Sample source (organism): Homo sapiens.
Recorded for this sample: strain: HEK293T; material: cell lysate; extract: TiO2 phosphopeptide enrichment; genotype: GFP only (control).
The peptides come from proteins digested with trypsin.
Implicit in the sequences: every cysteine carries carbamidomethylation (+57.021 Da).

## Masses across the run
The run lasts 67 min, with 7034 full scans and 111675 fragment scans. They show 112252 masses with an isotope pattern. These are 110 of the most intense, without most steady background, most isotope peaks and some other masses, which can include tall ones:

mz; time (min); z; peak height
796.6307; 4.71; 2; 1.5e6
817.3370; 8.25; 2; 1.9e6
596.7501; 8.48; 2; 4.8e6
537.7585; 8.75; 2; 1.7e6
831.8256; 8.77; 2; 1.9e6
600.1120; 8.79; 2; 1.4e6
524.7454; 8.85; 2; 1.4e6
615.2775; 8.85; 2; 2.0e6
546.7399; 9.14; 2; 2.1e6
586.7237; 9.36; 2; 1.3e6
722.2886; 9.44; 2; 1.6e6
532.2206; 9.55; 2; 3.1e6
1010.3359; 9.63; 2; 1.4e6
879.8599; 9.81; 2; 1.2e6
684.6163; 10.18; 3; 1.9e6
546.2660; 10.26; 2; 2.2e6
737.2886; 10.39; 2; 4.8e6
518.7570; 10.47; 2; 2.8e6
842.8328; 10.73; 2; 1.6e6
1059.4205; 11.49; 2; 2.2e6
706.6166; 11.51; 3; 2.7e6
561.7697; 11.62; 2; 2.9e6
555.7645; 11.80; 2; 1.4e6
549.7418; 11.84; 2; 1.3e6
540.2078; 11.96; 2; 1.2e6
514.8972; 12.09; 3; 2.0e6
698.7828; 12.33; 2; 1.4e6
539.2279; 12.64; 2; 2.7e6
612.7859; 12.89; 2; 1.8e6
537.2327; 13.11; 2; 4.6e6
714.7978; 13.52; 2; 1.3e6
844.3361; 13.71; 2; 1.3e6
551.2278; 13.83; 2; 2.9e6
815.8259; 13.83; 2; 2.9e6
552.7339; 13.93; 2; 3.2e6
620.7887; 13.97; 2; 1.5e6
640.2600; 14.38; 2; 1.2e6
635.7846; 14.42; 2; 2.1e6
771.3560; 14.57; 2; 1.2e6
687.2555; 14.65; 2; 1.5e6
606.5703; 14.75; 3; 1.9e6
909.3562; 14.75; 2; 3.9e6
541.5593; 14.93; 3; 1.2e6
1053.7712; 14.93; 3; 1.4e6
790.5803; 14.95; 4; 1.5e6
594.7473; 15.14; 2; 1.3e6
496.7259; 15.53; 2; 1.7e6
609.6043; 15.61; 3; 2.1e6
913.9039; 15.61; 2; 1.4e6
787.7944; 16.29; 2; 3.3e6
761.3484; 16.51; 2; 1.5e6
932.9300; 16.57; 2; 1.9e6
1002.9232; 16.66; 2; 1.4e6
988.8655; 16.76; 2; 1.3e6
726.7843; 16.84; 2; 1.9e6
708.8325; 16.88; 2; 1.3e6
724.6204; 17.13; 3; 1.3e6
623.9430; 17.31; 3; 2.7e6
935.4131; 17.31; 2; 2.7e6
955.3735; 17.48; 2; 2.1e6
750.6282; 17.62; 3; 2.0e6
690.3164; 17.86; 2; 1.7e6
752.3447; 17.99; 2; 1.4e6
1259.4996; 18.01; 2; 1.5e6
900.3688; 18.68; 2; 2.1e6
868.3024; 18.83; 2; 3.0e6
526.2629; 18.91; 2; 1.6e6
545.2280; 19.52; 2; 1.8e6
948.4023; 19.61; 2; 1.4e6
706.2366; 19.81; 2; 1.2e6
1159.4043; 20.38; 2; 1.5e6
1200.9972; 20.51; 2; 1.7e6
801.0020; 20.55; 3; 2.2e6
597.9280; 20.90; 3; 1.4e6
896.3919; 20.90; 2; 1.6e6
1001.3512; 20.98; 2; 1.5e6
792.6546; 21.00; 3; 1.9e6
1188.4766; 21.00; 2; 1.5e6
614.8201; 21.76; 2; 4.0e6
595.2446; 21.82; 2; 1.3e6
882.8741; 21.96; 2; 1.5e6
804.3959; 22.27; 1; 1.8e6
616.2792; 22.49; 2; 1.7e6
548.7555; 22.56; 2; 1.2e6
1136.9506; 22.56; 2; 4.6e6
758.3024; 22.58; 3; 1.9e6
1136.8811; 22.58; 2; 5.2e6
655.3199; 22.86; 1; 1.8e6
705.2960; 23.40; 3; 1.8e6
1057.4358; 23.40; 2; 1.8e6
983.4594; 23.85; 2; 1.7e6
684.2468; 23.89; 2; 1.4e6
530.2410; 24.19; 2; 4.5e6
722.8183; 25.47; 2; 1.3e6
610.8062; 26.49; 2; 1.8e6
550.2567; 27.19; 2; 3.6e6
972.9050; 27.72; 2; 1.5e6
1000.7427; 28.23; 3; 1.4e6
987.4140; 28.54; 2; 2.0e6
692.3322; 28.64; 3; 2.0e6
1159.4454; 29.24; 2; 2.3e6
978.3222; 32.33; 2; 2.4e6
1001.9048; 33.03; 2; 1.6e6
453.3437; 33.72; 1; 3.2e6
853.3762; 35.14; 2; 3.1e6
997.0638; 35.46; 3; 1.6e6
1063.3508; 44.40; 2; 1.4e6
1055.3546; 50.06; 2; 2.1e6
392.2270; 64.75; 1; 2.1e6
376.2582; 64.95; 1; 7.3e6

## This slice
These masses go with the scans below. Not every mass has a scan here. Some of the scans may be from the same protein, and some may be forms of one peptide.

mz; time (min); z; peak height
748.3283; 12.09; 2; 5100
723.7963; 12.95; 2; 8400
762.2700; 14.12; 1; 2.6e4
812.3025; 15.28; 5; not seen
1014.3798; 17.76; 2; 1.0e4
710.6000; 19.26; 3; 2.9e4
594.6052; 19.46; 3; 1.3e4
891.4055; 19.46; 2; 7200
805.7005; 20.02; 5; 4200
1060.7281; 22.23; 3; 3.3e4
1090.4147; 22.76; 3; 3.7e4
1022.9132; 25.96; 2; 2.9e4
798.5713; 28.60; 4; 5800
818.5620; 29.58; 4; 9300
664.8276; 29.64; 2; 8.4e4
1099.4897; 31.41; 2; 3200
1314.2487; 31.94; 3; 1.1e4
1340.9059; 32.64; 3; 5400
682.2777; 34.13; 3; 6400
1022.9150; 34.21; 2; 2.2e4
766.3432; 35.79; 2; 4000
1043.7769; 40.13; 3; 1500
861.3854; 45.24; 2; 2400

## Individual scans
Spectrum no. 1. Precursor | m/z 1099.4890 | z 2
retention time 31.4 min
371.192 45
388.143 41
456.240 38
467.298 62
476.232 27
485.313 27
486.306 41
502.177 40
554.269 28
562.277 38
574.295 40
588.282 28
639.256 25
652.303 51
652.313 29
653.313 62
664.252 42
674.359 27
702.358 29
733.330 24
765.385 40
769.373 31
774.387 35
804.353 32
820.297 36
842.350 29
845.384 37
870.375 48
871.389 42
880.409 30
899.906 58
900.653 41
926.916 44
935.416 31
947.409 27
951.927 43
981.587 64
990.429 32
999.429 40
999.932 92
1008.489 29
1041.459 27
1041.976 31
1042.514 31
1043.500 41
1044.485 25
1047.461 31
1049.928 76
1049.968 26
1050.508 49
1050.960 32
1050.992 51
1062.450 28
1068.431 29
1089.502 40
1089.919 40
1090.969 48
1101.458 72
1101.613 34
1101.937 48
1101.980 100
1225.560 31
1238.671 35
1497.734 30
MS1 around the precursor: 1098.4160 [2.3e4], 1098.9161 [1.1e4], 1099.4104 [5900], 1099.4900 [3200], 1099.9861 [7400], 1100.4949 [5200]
Annotation: 485.313 (y4) | 652.303 (y5 +S(ph)) | 765.385 (y6 +L) | 880.409 (y7 +D) | 1008.489 (y8 +Q) | 870.375 (y14++) | 999.429 (y16++ +EE) | 1062.450 (b9) | 467.298 (y4-H2O) | 1238.671 (y11-H3PO4) | 990.429 (y16-H2O++) | 1050.508 (precursor-H3PO4++) | 1090.969 (precursor-NH3++) | 999.932 (y16++ isotope)
Candidate: TVEEQDCLSQQDLS(ph)PQLK (near certain)

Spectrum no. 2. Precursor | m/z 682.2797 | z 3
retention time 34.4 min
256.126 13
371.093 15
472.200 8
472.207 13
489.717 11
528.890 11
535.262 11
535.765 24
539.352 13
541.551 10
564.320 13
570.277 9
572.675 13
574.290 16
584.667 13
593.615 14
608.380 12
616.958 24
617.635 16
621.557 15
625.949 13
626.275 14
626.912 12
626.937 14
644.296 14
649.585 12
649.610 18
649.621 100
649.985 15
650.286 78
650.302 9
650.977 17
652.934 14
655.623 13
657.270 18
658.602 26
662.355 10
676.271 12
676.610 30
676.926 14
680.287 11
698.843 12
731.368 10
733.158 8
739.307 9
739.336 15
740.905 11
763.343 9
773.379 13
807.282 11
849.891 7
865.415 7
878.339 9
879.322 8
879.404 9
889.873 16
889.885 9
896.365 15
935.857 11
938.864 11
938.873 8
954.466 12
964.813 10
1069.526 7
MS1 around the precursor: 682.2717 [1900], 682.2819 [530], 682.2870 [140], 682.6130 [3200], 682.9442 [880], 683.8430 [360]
Annotation: 1069.526 (y8) | 535.262 (y8++) | 938.864 (y15++) | 658.602 (y16+++ +P) | 256.126 (b3 +APS) | 472.207 (b5 +DT) | 935.857 (b16++) | 954.466 (y7-H2O) | 889.873 (y15-H3PO4++) | 878.339 (b9-H3PO4) | 649.621 (precursor-H3PO4+++) | 676.271 (precursor-H2O+++) | 676.610 (precursor-NH3+++) | 739.307 (PPWDQD internal)
Candidate: APSDTGS(ph)LS(ph)PPWDQDRR (long shot) / APS(ph)DTGSLS(ph)PPWDQDRR (long shot) / APSDT(ph)GSLS(ph)PPWDQDRR (long shot) / APS(ph)DTGS(ph)LSPPWDQDRR (long shot)
The fragments leave the site open.

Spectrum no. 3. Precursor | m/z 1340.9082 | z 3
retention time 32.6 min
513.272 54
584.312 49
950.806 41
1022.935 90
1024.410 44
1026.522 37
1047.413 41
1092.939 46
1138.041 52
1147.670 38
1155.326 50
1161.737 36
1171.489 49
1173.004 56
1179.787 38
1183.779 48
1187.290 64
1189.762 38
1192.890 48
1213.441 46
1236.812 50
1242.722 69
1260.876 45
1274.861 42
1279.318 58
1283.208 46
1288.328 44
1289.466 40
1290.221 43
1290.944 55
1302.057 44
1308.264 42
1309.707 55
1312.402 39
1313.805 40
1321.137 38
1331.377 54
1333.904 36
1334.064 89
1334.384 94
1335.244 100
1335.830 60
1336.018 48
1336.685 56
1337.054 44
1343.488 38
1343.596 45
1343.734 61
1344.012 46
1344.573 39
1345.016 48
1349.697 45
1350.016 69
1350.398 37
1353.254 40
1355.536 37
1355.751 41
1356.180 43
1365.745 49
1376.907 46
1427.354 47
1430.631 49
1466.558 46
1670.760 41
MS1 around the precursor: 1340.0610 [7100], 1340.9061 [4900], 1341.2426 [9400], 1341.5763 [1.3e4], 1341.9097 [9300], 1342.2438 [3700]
Annotation: 1171.489 (y20++) | 584.312 (b6) | 1026.522 (b10) | 1308.264 (precursor-H3PO4+++) | 1335.244 (precursor-NH3+++)
Candidate: VQGEAVSNIQENTQT(ph)PTVQEESEEEEVDET(ph)GVEVK (long shot) / VQGEAVSNIQENTQT(ph)PTVQEES(ph)EEEEVDETGVEVK (long shot) / VQGEAVSNIQENT(ph)QTPTVQEESEEEEVDET(ph)GVEVK (long shot) / VQGEAVSNIQENTQTPTVQEES(ph)EEEEVDET(ph)GVEVK (long shot)
The fragments leave the site open.

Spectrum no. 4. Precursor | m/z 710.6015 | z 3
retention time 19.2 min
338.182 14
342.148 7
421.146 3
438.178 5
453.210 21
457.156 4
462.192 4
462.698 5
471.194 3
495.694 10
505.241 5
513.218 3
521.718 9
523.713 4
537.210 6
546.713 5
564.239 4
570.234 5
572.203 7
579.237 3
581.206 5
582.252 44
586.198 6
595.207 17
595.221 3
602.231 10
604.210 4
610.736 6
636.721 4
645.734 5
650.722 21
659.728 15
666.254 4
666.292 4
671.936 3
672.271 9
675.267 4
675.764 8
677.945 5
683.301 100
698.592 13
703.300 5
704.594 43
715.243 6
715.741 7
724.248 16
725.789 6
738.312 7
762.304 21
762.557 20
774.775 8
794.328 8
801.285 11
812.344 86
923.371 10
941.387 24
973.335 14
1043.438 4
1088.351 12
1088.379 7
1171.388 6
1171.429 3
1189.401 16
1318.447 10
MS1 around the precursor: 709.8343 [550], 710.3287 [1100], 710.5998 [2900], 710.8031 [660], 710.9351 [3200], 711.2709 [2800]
Annotation: 683.301 (y6) | 812.344 (y7 +E) | 941.387 (y8 +E) | 471.194 (y8++) | 1189.401 (b11) | 595.207 (b11++) | 1318.447 (b12 +E) | 659.728 (b12++) | 724.248 (b13++ +E) | 794.328 (y7-H2O) | 923.371 (y8-H2O) | 462.192 (y8-H2O++) | 421.146 (b8-NH3++) | 1171.388 (b11-H2O) | 586.198 (b11-H2O++) | 610.736 (b12-H3PO4++) | 650.722 (b12-H2O++) | 715.243 (b13-H2O++) | 715.741 (b13-NH3++) | 677.945 (precursor-H3PO4+++) | 704.594 (precursor-H2O+++)
Candidate: M(ox)AS(ph)GTASRSEDEES(ph)LAGQK (long shot) / M(ox)ASGTASRS(ph)EDEES(ph)LAGQK (long shot) / M(ox)ASGTAS(ph)RSEDEES(ph)LAGQK (long shot) / M(ox)ASGT(ph)ASRSEDEES(ph)LAGQK (long shot)
The fragments leave the site open.

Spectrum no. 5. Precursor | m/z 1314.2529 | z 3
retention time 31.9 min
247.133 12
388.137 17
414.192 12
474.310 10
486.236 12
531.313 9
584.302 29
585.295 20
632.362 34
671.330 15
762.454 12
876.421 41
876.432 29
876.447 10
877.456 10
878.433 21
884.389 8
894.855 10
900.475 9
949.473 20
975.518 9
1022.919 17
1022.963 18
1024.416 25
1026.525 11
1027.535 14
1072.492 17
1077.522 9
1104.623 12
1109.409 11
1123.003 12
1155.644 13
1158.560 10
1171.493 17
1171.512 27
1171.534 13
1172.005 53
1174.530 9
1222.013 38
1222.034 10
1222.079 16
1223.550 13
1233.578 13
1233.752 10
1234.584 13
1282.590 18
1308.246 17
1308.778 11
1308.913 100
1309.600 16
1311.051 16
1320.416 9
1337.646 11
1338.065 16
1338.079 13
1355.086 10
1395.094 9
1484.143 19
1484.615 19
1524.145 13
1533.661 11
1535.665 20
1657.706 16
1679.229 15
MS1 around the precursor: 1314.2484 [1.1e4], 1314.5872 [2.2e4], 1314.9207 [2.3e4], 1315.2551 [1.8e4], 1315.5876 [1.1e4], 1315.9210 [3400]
Annotation: 531.313 (y5) | 632.362 (y6 +T) | 876.432 (y8 +DE) | 975.518 (y9 +V) | 1233.578 (y11 +EE) | 1022.919 (y17++) | 1171.493 (y20++ +PTV) | 1222.013 (y21++ +T) | 1679.229 (y29++) | 414.192 (b4) | 584.302 (b6 +AV) | 671.330 (b7 +S) | 1026.525 (b10 +NIQ) | 1308.246 (precursor-H2O+++) | 388.137 (EEE internal) | 1027.535 (b10 isotope) | 1234.584 (y11 isotope)
Candidate: VQGEAVSNIQENTQTPTVQEES(ph)EEEEVDETGVEVK (likely) / VQGEAVSNIQENTQTPT(ph)VQEESEEEEVDETGVEVK (long shot)
The fragments leave the site open.

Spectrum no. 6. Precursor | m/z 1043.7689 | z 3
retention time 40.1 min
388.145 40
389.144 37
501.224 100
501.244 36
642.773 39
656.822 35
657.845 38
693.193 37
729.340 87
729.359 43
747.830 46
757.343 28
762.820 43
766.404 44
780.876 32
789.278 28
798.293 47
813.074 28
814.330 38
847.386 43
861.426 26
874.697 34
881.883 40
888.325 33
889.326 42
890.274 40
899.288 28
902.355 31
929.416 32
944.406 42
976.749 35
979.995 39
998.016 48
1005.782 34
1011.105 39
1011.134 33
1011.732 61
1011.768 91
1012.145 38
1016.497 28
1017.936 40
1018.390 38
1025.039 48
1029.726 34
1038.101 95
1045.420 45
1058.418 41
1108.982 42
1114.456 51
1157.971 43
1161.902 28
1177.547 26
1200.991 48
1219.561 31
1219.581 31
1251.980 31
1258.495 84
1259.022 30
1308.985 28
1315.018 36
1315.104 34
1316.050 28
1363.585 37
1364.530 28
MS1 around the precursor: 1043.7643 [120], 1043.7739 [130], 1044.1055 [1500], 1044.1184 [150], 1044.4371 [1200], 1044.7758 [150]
Annotation: 861.426 (y8) | 798.293 (y13++) | 1200.991 (y22++) | 1258.495 (y23++ +D) | 1315.018 (y24++ +L) | 388.145 (b4) | 501.224 (b5 +L) | 729.340 (b7 +LD) | 1016.497 (b10 +SSL) | 929.416 (b18++) | 1011.105 (precursor-H3PO4+++) | 1038.101 (precursor-NH3+++)
Candidate: DSQGLLDSSLMASGTAS(ph)RS(ph)EDEESLAGQK (long shot) / DSQGLLDSSLMAS(ph)GTASRS(ph)EDEESLAGQK (long shot) / DSQGLLDSSLMAS(ph)GTAS(ph)RSEDEESLAGQK (long shot) / DSQGLLDSSLMASGT(ph)ASRS(ph)EDEESLAGQK (long shot)
The fragments leave the site open.

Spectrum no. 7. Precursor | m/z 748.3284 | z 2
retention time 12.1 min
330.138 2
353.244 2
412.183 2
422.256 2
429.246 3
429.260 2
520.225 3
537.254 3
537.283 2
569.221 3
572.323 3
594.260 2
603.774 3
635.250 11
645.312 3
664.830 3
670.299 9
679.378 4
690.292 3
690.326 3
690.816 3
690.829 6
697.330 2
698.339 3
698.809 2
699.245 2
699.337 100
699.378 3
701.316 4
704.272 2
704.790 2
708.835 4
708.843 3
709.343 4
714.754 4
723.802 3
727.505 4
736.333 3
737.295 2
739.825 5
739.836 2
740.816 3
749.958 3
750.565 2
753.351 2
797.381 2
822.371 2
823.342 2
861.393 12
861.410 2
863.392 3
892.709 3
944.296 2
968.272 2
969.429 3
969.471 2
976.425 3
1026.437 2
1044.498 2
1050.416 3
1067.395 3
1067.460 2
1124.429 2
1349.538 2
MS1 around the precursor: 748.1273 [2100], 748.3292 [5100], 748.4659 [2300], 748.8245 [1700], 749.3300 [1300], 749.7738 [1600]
Annotation: 429.246 (y4) | 645.312 (y6 +SE) | 861.393 (y8 +SE) | 976.425 (y9 +D) | 520.225 (b4) | 635.250 (b5 +D) | 1067.395 (b9) | 1124.429 (b10 +G) | 1349.538 (b12 +PQ) | 422.256 (b4-H3PO4) | 537.283 (b5-H3PO4) | 704.272 (b6-H2O) | 753.351 (b7-H3PO4) | 969.429 (b9-H3PO4) | 1026.437 (b10-H3PO4) | 699.337 (precursor-H3PO4++) | 739.825 (precursor-NH3++) | 412.183 (EGPQ internal)
Candidate: PRVS(ph)DSESEGPQK (near certain)

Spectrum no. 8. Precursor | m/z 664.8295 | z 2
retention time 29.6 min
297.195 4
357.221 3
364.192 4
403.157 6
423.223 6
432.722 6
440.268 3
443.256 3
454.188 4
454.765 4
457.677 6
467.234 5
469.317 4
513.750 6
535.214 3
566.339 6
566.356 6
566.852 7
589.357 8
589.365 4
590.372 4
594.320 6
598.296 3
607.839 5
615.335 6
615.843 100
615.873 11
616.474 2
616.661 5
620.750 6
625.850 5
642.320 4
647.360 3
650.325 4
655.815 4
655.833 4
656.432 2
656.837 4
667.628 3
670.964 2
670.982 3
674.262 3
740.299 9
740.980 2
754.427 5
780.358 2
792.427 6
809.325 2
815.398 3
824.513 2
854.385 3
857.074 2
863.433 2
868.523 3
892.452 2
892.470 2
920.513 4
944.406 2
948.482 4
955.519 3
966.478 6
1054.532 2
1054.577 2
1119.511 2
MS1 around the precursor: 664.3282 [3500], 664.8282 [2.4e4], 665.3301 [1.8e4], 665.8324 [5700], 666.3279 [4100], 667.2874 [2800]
Annotation: 589.357 (y5) | 892.470 (y8 +TSD) | 740.299 (b6) | 966.478 (b8 +IL) | 440.268 (b4-H3PO4) | 642.320 (b6-H3PO4) | 955.519 (b9-H3PO4) | 615.843 (precursor-H3PO4++) | 655.815 (precursor-H2O++)
Candidate: RIS(ph)TSDILSEK (long shot) / RIST(ph)SDILSEK (long shot) / RISTS(ph)DILSEK (long shot)
The fragments leave the site open.

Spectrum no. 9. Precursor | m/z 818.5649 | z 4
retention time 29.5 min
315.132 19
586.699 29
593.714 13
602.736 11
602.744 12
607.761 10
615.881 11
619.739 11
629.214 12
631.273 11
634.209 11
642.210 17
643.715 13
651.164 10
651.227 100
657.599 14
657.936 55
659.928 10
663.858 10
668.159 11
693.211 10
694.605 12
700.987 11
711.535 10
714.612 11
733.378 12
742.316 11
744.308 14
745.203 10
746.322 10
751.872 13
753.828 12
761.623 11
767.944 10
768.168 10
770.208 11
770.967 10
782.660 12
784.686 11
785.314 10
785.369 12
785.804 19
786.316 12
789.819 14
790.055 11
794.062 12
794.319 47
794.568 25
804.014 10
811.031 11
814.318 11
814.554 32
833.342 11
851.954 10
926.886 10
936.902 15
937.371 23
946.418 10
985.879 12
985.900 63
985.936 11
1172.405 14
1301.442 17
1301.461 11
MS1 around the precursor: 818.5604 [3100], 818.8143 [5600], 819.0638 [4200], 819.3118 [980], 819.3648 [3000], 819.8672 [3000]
Annotation: none made
Candidate: unassigned

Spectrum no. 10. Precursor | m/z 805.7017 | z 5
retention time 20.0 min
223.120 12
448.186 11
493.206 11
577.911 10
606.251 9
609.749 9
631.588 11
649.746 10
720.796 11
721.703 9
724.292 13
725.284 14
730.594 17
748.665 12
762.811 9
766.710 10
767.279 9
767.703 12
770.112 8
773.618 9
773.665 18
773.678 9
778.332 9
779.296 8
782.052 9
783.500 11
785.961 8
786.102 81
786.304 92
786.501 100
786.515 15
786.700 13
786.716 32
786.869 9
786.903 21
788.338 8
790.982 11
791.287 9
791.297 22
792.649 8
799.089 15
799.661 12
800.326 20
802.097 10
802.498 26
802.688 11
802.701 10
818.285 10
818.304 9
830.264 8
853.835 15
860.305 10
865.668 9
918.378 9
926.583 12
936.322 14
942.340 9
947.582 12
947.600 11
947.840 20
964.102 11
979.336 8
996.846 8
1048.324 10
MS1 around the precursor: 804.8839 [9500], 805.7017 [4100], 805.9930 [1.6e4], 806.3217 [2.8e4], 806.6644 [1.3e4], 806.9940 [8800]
Annotation: 609.749 (y10++) | 724.292 (y12++ +ND) | 853.835 (y14++ +MQ) | 830.264 (b13++) | 730.594 (b18+++) | 773.618 (b19+++ +E) | 936.322 (b23+++) | 779.296 (y13-H2O++) | 786.102 (precursor-H3PO4^5) | 802.097 (precursor-H2O^5) | 786.304 (precursor-H3PO4^5 isotope) | 786.501 (precursor-H3PO4^5 2nd isotope) | 786.700 (precursor-H3PO4^5 3rd isotope)
Candidate: (pyro)-QKPES(ph)DDDS(ph)DRENKGEDTEMQNDSFHSDSHMDR (toss-up)

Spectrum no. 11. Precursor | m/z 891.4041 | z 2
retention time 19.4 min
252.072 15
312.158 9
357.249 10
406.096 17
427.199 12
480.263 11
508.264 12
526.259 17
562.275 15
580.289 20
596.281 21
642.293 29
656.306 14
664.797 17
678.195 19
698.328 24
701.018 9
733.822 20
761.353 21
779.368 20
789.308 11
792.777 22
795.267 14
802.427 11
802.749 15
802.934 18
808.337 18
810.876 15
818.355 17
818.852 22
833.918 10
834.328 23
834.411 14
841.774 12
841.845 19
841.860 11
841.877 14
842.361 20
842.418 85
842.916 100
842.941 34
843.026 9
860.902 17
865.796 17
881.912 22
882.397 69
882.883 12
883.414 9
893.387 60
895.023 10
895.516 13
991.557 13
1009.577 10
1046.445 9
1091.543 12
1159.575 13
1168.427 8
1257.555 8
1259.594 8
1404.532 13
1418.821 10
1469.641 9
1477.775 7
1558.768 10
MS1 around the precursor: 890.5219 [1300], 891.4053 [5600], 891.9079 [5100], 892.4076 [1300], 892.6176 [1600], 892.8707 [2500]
Annotation: 357.249 (y3 +PLK) | 427.199 (b4) | 526.259 (b5 +V) | 818.355 (b15++) | 991.557 (y10-H3PO4) | 779.368 (b8-H3PO4) | 842.418 (precursor-H3PO4++) | 882.397 (precursor-H2O++) | 882.883 (precursor-NH3++) | 818.852 (b15++ isotope) | 842.916 (precursor-H3PO4++ isotope)
Candidate: HTTSVS(ph)PSPAGRS(ph)PLK (likely) / HTTSVSPS(ph)PAGRS(ph)PLK (long shot)
The fragments leave the site open.

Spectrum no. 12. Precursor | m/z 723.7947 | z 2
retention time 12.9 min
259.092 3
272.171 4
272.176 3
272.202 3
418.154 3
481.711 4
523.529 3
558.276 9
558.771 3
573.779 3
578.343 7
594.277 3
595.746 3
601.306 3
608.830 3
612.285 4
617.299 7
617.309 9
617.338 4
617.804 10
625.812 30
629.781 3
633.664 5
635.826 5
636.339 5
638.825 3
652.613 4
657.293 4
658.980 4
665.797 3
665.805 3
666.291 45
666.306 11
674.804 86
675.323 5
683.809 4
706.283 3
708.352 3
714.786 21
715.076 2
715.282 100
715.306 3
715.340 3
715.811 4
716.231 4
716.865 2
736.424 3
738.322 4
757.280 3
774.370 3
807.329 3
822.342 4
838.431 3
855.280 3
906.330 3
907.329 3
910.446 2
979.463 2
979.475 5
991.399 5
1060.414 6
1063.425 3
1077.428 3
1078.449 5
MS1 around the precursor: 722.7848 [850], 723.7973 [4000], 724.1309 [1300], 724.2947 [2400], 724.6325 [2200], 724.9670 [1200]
Annotation: 272.171 (y2 +PR) | 738.322 (y6) | 822.342 (b6) | 807.329 (y7-H3PO4) | 910.446 (b8-H3PO4) | 991.399 (b8-NH3) | 1077.428 (b9-H3PO4) | 674.804 (precursor-H3PO4++) | 714.786 (precursor-H2O++) | 715.282 (precursor-NH3++)
Candidate: QERQS(ph)LGES(ph)PR (near certain)

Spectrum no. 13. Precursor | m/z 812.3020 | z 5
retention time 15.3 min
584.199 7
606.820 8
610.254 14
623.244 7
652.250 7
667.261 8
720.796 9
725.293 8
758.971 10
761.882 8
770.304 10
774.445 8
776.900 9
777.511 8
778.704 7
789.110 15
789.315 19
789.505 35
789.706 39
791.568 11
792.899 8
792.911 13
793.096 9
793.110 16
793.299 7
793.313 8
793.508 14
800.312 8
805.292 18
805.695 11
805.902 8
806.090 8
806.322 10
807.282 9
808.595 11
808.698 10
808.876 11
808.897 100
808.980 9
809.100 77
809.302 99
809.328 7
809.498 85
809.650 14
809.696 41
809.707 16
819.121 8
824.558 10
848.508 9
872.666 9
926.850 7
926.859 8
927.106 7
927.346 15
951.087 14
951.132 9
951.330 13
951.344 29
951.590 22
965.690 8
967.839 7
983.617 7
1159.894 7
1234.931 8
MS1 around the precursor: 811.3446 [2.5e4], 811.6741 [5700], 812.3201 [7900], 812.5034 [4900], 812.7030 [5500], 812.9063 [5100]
Annotation: 808.698 (precursor-H2O^5) | 808.897 (precursor-NH3^5) | 809.100 (precursor-NH3^5 isotope) | 809.302 (precursor-NH3^5 2nd isotope) | 809.498 (precursor-NH3^5 3rd isotope)
Candidate: QKPES(ph)DDDSDRENKGEDTEM(ox)QNDSFHSDS(ph)HMDR (long shot) / QKPESDDDS(ph)DRENKGEDTEM(ox)QNDSFHSDS(ph)HMDR (long shot) / QKPES(ph)DDDSDRENKGEDTEM(ox)QNDSFHS(ph)DSHMDR (long shot)
The fragments leave the site open.

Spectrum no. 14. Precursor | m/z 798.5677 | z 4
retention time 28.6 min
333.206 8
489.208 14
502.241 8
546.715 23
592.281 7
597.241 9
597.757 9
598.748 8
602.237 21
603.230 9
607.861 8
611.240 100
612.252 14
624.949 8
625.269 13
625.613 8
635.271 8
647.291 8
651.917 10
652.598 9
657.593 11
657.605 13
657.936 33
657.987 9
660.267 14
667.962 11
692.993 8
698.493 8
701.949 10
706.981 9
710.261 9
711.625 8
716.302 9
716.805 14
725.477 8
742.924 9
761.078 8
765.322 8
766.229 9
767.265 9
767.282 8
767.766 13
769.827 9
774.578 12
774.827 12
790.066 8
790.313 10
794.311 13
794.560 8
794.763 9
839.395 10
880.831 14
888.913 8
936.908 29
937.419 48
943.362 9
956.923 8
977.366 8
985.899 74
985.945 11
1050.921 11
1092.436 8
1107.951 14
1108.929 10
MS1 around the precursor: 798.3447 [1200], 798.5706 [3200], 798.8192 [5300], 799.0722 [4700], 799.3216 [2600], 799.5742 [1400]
Annotation: 767.265 (y12++) | 880.831 (y14++ +NL) | 985.899 (y16++ +PL) | 657.605 (y16+++) | 1107.951 (y18++ +DE) | 647.291 (b6) | 489.208 (b9++ +SEN) | 1092.436 (b10 +D) | 546.715 (b10++) | 611.240 (b11++ +E) | 716.302 (b13++ +PL) | 774.827 (y13-H3PO4++) | 936.908 (y16-H3PO4++) | 977.366 (y16-NH3++) | 602.237 (b11-H2O++) | 956.923 (b18-H3PO4++) | 794.311 (precursor-NH3++++) | 716.805 (b13++ isotope) | 767.766 (y12++ isotope) | 794.560 (precursor-NH3++++ isotope)
Candidate: GHHVTDSENDEPLNLNAS(ph)DSES(ph)EELHR (toss-up) / GHHVTDSENDEPLNLNAS(ph)DS(ph)ESEELHR (long shot) / GHHVTDSENDEPLNLNASDS(ph)ES(ph)EELHR (long shot)
The fragments leave the site open.

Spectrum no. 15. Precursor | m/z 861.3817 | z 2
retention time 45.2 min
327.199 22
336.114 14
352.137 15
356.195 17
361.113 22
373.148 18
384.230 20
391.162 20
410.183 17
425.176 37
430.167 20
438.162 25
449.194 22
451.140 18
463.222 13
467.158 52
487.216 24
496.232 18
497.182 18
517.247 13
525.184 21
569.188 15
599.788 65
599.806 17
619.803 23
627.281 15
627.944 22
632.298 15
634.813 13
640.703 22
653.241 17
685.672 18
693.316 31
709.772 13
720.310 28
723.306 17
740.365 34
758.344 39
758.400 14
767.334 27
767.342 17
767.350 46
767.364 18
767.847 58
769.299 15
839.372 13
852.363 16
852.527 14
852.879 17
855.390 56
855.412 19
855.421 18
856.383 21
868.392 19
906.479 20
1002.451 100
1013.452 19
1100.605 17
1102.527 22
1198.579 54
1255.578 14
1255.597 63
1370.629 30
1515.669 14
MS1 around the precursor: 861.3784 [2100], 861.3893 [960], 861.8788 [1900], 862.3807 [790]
Annotation: 425.176 (y3 +T(ph)PK) | 627.281 (y5 +TT) | 740.365 (y6 +L) | 855.390 (y7 +D) | 1002.451 (y8 +F) | 1198.579 (y10 +PV) | 599.788 (y10++) | 1255.597 (y11 +G) | 1370.629 (y12 +D) | 767.350 (y13++ +Y) | 352.137 (b3 +GMY) | 467.158 (b4 +D) | 720.310 (b7 +GPV) | 327.199 (y3-H3PO4) | 1100.605 (y10-H3PO4) | 1515.669 (y13-H2O) | 758.344 (y13-H2O++) | 852.363 (precursor-H2O++) | 852.879 (precursor-NH3++) | 767.847 (y13++ isotope)
Candidate: GMYDGPVFDLTTT(ph)PK (very likely) / GMYDGPVFDLTT(ph)TPK (long shot) / GMYDGPVFDLT(ph)TTPK (long shot)
The fragments leave the site open.

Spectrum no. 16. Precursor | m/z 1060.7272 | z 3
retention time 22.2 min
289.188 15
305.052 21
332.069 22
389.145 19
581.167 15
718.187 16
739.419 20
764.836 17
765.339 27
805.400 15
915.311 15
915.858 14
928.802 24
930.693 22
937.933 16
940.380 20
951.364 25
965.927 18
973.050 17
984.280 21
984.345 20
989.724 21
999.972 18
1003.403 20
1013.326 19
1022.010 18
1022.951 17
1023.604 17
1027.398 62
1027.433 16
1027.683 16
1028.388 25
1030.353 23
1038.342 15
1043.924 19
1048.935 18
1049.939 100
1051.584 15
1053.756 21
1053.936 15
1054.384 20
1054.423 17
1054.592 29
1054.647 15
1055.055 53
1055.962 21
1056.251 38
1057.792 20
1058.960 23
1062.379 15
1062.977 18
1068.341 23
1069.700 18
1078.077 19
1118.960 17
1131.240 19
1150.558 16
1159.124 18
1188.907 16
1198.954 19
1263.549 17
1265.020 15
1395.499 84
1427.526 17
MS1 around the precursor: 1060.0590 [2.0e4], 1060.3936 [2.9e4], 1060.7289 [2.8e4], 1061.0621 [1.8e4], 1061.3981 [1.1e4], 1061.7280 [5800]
Annotation: none made
Candidate: unknown

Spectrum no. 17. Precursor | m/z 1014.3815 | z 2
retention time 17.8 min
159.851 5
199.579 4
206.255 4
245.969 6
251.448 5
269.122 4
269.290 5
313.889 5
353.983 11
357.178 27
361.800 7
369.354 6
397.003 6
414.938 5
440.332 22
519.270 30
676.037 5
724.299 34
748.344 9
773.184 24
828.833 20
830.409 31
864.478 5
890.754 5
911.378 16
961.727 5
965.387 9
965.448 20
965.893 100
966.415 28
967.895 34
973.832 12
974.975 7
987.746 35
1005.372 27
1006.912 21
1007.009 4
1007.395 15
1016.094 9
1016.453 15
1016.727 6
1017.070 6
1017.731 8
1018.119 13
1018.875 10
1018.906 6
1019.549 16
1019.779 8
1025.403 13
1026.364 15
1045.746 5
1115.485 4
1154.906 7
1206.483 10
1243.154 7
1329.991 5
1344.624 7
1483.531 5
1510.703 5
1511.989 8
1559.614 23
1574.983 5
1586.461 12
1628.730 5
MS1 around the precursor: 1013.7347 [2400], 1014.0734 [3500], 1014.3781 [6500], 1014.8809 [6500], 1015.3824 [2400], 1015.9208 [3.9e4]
Annotation: 519.270 (y5) | 724.299 (b6) | 1025.403 (b9 +ADD) | 1206.483 (y12-H3PO4) | 1007.395 (b9-H2O) | 965.387 (precursor-H3PO4++) | 1005.372 (precursor-H2O++)
Candidate: S(ph)RVVSDADDS(ph)DSDAVSDK (long shot) / S(ph)RVVSDADDSDS(ph)DAVSDK (long shot)
The fragments leave the site open.

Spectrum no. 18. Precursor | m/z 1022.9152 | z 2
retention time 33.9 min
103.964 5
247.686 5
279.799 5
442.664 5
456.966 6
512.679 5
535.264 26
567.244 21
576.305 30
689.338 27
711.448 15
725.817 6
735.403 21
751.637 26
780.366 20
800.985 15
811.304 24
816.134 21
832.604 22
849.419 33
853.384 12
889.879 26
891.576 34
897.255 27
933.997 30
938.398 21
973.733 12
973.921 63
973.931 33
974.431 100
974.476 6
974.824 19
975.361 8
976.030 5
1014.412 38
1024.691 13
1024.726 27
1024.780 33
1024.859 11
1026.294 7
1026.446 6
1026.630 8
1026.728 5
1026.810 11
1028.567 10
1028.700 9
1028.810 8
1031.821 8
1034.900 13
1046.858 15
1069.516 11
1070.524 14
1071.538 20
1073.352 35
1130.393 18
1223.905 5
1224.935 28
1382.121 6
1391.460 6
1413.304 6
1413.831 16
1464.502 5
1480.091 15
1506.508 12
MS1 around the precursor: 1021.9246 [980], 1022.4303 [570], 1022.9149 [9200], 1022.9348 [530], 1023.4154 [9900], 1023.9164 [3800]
Annotation: 689.338 (y5) | 1069.516 (y8 +PPW) | 535.264 (y8++) | 1073.352 (b10) | 889.879 (y15-H3PO4++) | 938.398 (y16-H3PO4++) | 973.921 (precursor-H3PO4++) | 1014.412 (precursor-NH3++) | 974.431 (precursor-H3PO4++ isotope) | 1070.524 (y8 isotope)
Candidate: APS(ph)DTGSLS(ph)PPWDQDRR (toss-up) / APSDTGS(ph)LS(ph)PPWDQDRR (long shot) / APSDT(ph)GSLS(ph)PPWDQDRR (long shot) / APS(ph)DTGS(ph)LSPPWDQDRR (long shot)
The fragments leave the site open.

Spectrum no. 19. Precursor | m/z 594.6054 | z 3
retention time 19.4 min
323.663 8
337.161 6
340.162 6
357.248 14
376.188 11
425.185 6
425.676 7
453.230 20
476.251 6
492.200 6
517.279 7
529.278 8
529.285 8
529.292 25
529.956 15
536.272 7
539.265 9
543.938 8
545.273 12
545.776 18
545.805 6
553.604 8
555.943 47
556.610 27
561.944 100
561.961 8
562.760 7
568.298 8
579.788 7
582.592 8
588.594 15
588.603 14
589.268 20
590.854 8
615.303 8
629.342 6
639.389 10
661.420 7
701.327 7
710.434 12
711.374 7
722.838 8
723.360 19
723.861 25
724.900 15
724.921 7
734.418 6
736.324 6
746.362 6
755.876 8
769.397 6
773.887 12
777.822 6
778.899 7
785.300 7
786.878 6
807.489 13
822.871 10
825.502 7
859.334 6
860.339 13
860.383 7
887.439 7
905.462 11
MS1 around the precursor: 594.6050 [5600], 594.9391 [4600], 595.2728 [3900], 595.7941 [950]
Annotation: 357.248 (y3 +PLK) | 905.462 (y8) | 453.230 (y8++) | 545.273 (y10++ +PS) | 822.871 (y15++) | 340.162 (b3 +HTT) | 639.389 (y6-H3PO4) | 710.434 (y7-H3PO4) | 807.489 (y8-H3PO4) | 887.439 (y8-H2O) | 536.272 (y10-H2O++) | 579.788 (y11-H3PO4++) | 723.360 (y14-H3PO4++) | 773.887 (y15-H3PO4++) | 859.334 (b8-H2O) | 561.944 (precursor-H3PO4+++) | 588.603 (precursor-H2O+++) | 723.861 (y14-H3PO4++ isotope)
Candidate: HTTSVS(ph)PSPAGRS(ph)PLK (toss-up) / HTTSVSPS(ph)PAGRS(ph)PLK (long shot)
The fragments leave the site open.

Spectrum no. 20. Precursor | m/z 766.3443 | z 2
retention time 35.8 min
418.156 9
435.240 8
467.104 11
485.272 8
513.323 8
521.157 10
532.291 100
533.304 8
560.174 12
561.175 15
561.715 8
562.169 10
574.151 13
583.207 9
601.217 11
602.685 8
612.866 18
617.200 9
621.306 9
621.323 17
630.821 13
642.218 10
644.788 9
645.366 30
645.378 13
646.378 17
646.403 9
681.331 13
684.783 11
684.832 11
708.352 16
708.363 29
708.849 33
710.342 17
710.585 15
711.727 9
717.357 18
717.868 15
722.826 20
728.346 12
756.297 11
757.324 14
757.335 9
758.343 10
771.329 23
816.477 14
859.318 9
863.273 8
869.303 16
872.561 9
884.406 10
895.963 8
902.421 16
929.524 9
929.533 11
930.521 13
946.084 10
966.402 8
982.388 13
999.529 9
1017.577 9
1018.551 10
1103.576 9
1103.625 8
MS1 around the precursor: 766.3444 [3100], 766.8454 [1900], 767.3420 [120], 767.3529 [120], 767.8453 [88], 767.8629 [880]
Annotation: 435.240 (y3 +YPR) | 532.291 (y4 +P) | 645.366 (y5 +L) | 929.524 (y9) | 1103.576 (y11 +SS) | 722.826 (y14++ +SSS(ph)) | 999.529 (y10-NH3) | 418.156 (b5-H3PO4) | 869.303 (b10-H2O) | 902.421 (b11-H3PO4) | 982.388 (b11-H2O) | 717.357 (precursor-H3PO4++) | 757.335 (precursor-H2O++)
Candidate: SSSS(ph)SSGGGLLPYPR (long shot) / SSS(ph)SSSGGGLLPYPR (long shot) / SS(ph)SSSSGGGLLPYPR (long shot) / S(ph)SSSSSGGGLLPYPR (long shot)
The fragments leave the site open.

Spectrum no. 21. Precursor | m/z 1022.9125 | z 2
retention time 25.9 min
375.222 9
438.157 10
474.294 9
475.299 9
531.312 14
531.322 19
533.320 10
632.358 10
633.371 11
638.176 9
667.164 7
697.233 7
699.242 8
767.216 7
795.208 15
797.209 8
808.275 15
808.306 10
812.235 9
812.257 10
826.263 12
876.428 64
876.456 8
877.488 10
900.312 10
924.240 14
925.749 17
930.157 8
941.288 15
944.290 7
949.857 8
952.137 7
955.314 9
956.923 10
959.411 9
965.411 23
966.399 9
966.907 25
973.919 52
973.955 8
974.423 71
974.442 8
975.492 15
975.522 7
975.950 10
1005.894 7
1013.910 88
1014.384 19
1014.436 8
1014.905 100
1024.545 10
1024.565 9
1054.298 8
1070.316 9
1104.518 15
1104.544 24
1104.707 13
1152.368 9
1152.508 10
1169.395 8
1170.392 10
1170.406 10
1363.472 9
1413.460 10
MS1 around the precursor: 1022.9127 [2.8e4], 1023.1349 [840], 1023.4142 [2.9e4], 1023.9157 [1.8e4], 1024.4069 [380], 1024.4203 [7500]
Annotation: 375.222 (y3 +EVK) | 474.294 (y4 +V) | 531.312 (y5 +G) | 632.358 (y6 +T) | 876.428 (y8 +DE) | 975.492 (y9 +V) | 1104.544 (y10 +E) | 812.235 (b6) | 941.288 (b7 +E) | 1070.316 (b8 +E) | 1169.395 (b9 +V) | 1413.460 (b11 +DE) | 949.857 (y16-H2O++) | 795.208 (b6-NH3) | 924.240 (b7-NH3) | 1152.368 (b9-NH3) | 973.919 (precursor-H3PO4++) | 1013.910 (precursor-H2O++) | 1014.384 (precursor-NH3++) | 974.423 (precursor-H3PO4++ isotope) | 1170.392 (b9 isotope) | 1170.406 (b9 isotope)
Candidate: QEES(ph)EEEEVDETGVEVK (near certain)

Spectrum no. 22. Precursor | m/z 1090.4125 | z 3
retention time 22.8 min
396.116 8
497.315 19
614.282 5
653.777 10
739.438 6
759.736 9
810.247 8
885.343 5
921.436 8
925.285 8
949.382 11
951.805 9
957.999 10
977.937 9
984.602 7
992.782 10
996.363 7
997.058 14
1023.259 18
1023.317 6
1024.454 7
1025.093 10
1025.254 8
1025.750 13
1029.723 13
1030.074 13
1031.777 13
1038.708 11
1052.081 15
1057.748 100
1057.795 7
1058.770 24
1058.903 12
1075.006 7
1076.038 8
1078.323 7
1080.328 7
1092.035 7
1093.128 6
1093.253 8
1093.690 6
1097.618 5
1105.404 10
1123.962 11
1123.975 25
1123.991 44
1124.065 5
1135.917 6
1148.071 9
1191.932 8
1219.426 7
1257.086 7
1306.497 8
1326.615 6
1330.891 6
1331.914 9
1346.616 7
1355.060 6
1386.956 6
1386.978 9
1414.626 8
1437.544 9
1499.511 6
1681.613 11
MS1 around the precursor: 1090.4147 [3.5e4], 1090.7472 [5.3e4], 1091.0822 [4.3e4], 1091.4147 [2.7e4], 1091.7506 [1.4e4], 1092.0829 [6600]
Annotation: 497.315 (y4) | 739.438 (y6 +EL) | 1123.991 (y18++) | 1437.544 (y23++) | 396.116 (b3 +IS(ph)D) | 1023.259 (b8) | 1386.956 (b22++) | 1499.511 (b24++ +PK) | 977.937 (y16-H3PO4++) | 1075.006 (y18-H3PO4++) | 810.247 (b7-H3PO4) | 925.285 (b8-H3PO4) | 1057.748 (precursor-H3PO4+++)
Candidate: IS(ph)DSES(ph)EDPPRHQAS(ph)DS(ph)ENEELPKPR (toss-up) / IS(ph)DS(ph)ESEDPPRHQAS(ph)DS(ph)ENEELPKPR (long shot) / ISDS(ph)ES(ph)EDPPRHQAS(ph)DS(ph)ENEELPKPR (long shot)
The fragments leave the site open.

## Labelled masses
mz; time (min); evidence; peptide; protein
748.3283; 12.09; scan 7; PRVS(ph)DSESEGPQK; IWS1
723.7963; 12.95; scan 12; QERQS(ph)LGES(ph)PR; ABLIM1
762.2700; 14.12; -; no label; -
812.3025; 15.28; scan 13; QKPES(ph)DDDSDRENKGEDTEM(ox)QNDSFHSDS(ph)HMDR (only a guess); IWS1, if the peptide is right
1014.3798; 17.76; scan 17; S(ph)RVVSDADDS(ph)DSDAVSDK (only a guess); IWS1, if the peptide is right
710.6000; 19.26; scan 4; M(ox)AS(ph)GTASRSEDEES(ph)LAGQK (only a guess); MCRS1, if the peptide is right
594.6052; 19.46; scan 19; HTTSVS(ph)PSPAGRS(ph)PLK (site uncertain); DOCK4
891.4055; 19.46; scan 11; HTTSVS(ph)PSPAGRS(ph)PLK (site uncertain); DOCK4
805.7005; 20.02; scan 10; (pyro)-QKPES(ph)DDDS(ph)DRENKGEDTEMQNDSFHSDSHMDR (uncertain); IWS1, if the peptide is right
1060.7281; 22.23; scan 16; no label; -
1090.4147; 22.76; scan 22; IS(ph)DSES(ph)EDPPRHQAS(ph)DS(ph)ENEELPKPR (only a guess); IWS1, if the peptide is right
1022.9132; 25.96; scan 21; QEES(ph)EEEEVDETGVEVK; NACA (or a close relative)
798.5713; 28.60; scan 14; GHHVTDSENDEPLNLNAS(ph)DSES(ph)EELHR (site uncertain); IWS1
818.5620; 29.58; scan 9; no label; -
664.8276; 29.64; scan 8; RIS(ph)TSDILSEK (site uncertain); ZFC3H1
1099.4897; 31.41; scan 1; TVEEQDCLSQQDLS(ph)PQLK; PALB2
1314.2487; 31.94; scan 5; VQGEAVSNIQENTQTPTVQEES(ph)EEEEVDETGVEVK (site uncertain); NACA
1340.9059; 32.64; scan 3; VQGEAVSNIQENTQT(ph)PTVQEESEEEEVDET(ph)GVEVK (only a guess); NACA, if the peptide is right
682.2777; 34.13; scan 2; APSDTGS(ph)LS(ph)PPWDQDRR (only a guess); MIA2, if the peptide is right
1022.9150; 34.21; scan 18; APS(ph)DTGSLS(ph)PPWDQDRR (site uncertain); MIA2
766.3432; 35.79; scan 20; SSSS(ph)SSGGGLLPYPR (site uncertain); ZFC3H1
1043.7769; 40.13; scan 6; DSQGLLDSSLMASGTAS(ph)RS(ph)EDEESLAGQK (only a guess); MCRS1, if the peptide is right
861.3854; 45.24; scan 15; GMYDGPVFDLTTT(ph)PK (site uncertain); DPYSL3 (or a close relative)

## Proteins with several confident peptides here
- Scans 5 and 21: 2 peptides of Nascent polypeptide-associated complex subunit alpha (NACA, Q13765). These scans cover residues 145-179 of its 215 residues. 1 of the peptides could also come from a close relative. Scan 3 may belong here too.
- Scans 7 and 14: 2 peptides of Protein IWS1 homolog (IWS1, Q96ST2). These scans cover residues 63-89 and 297-309 of its 819 residues. Scans 10, 13, 17 and 22 may belong here too.
- Scans 8 and 20: 2 peptides of Zinc finger C3H1 domain-containing protein (ZFC3H1, O60293). These scans cover residues 40-54 and 350-360 of its 1989 residues.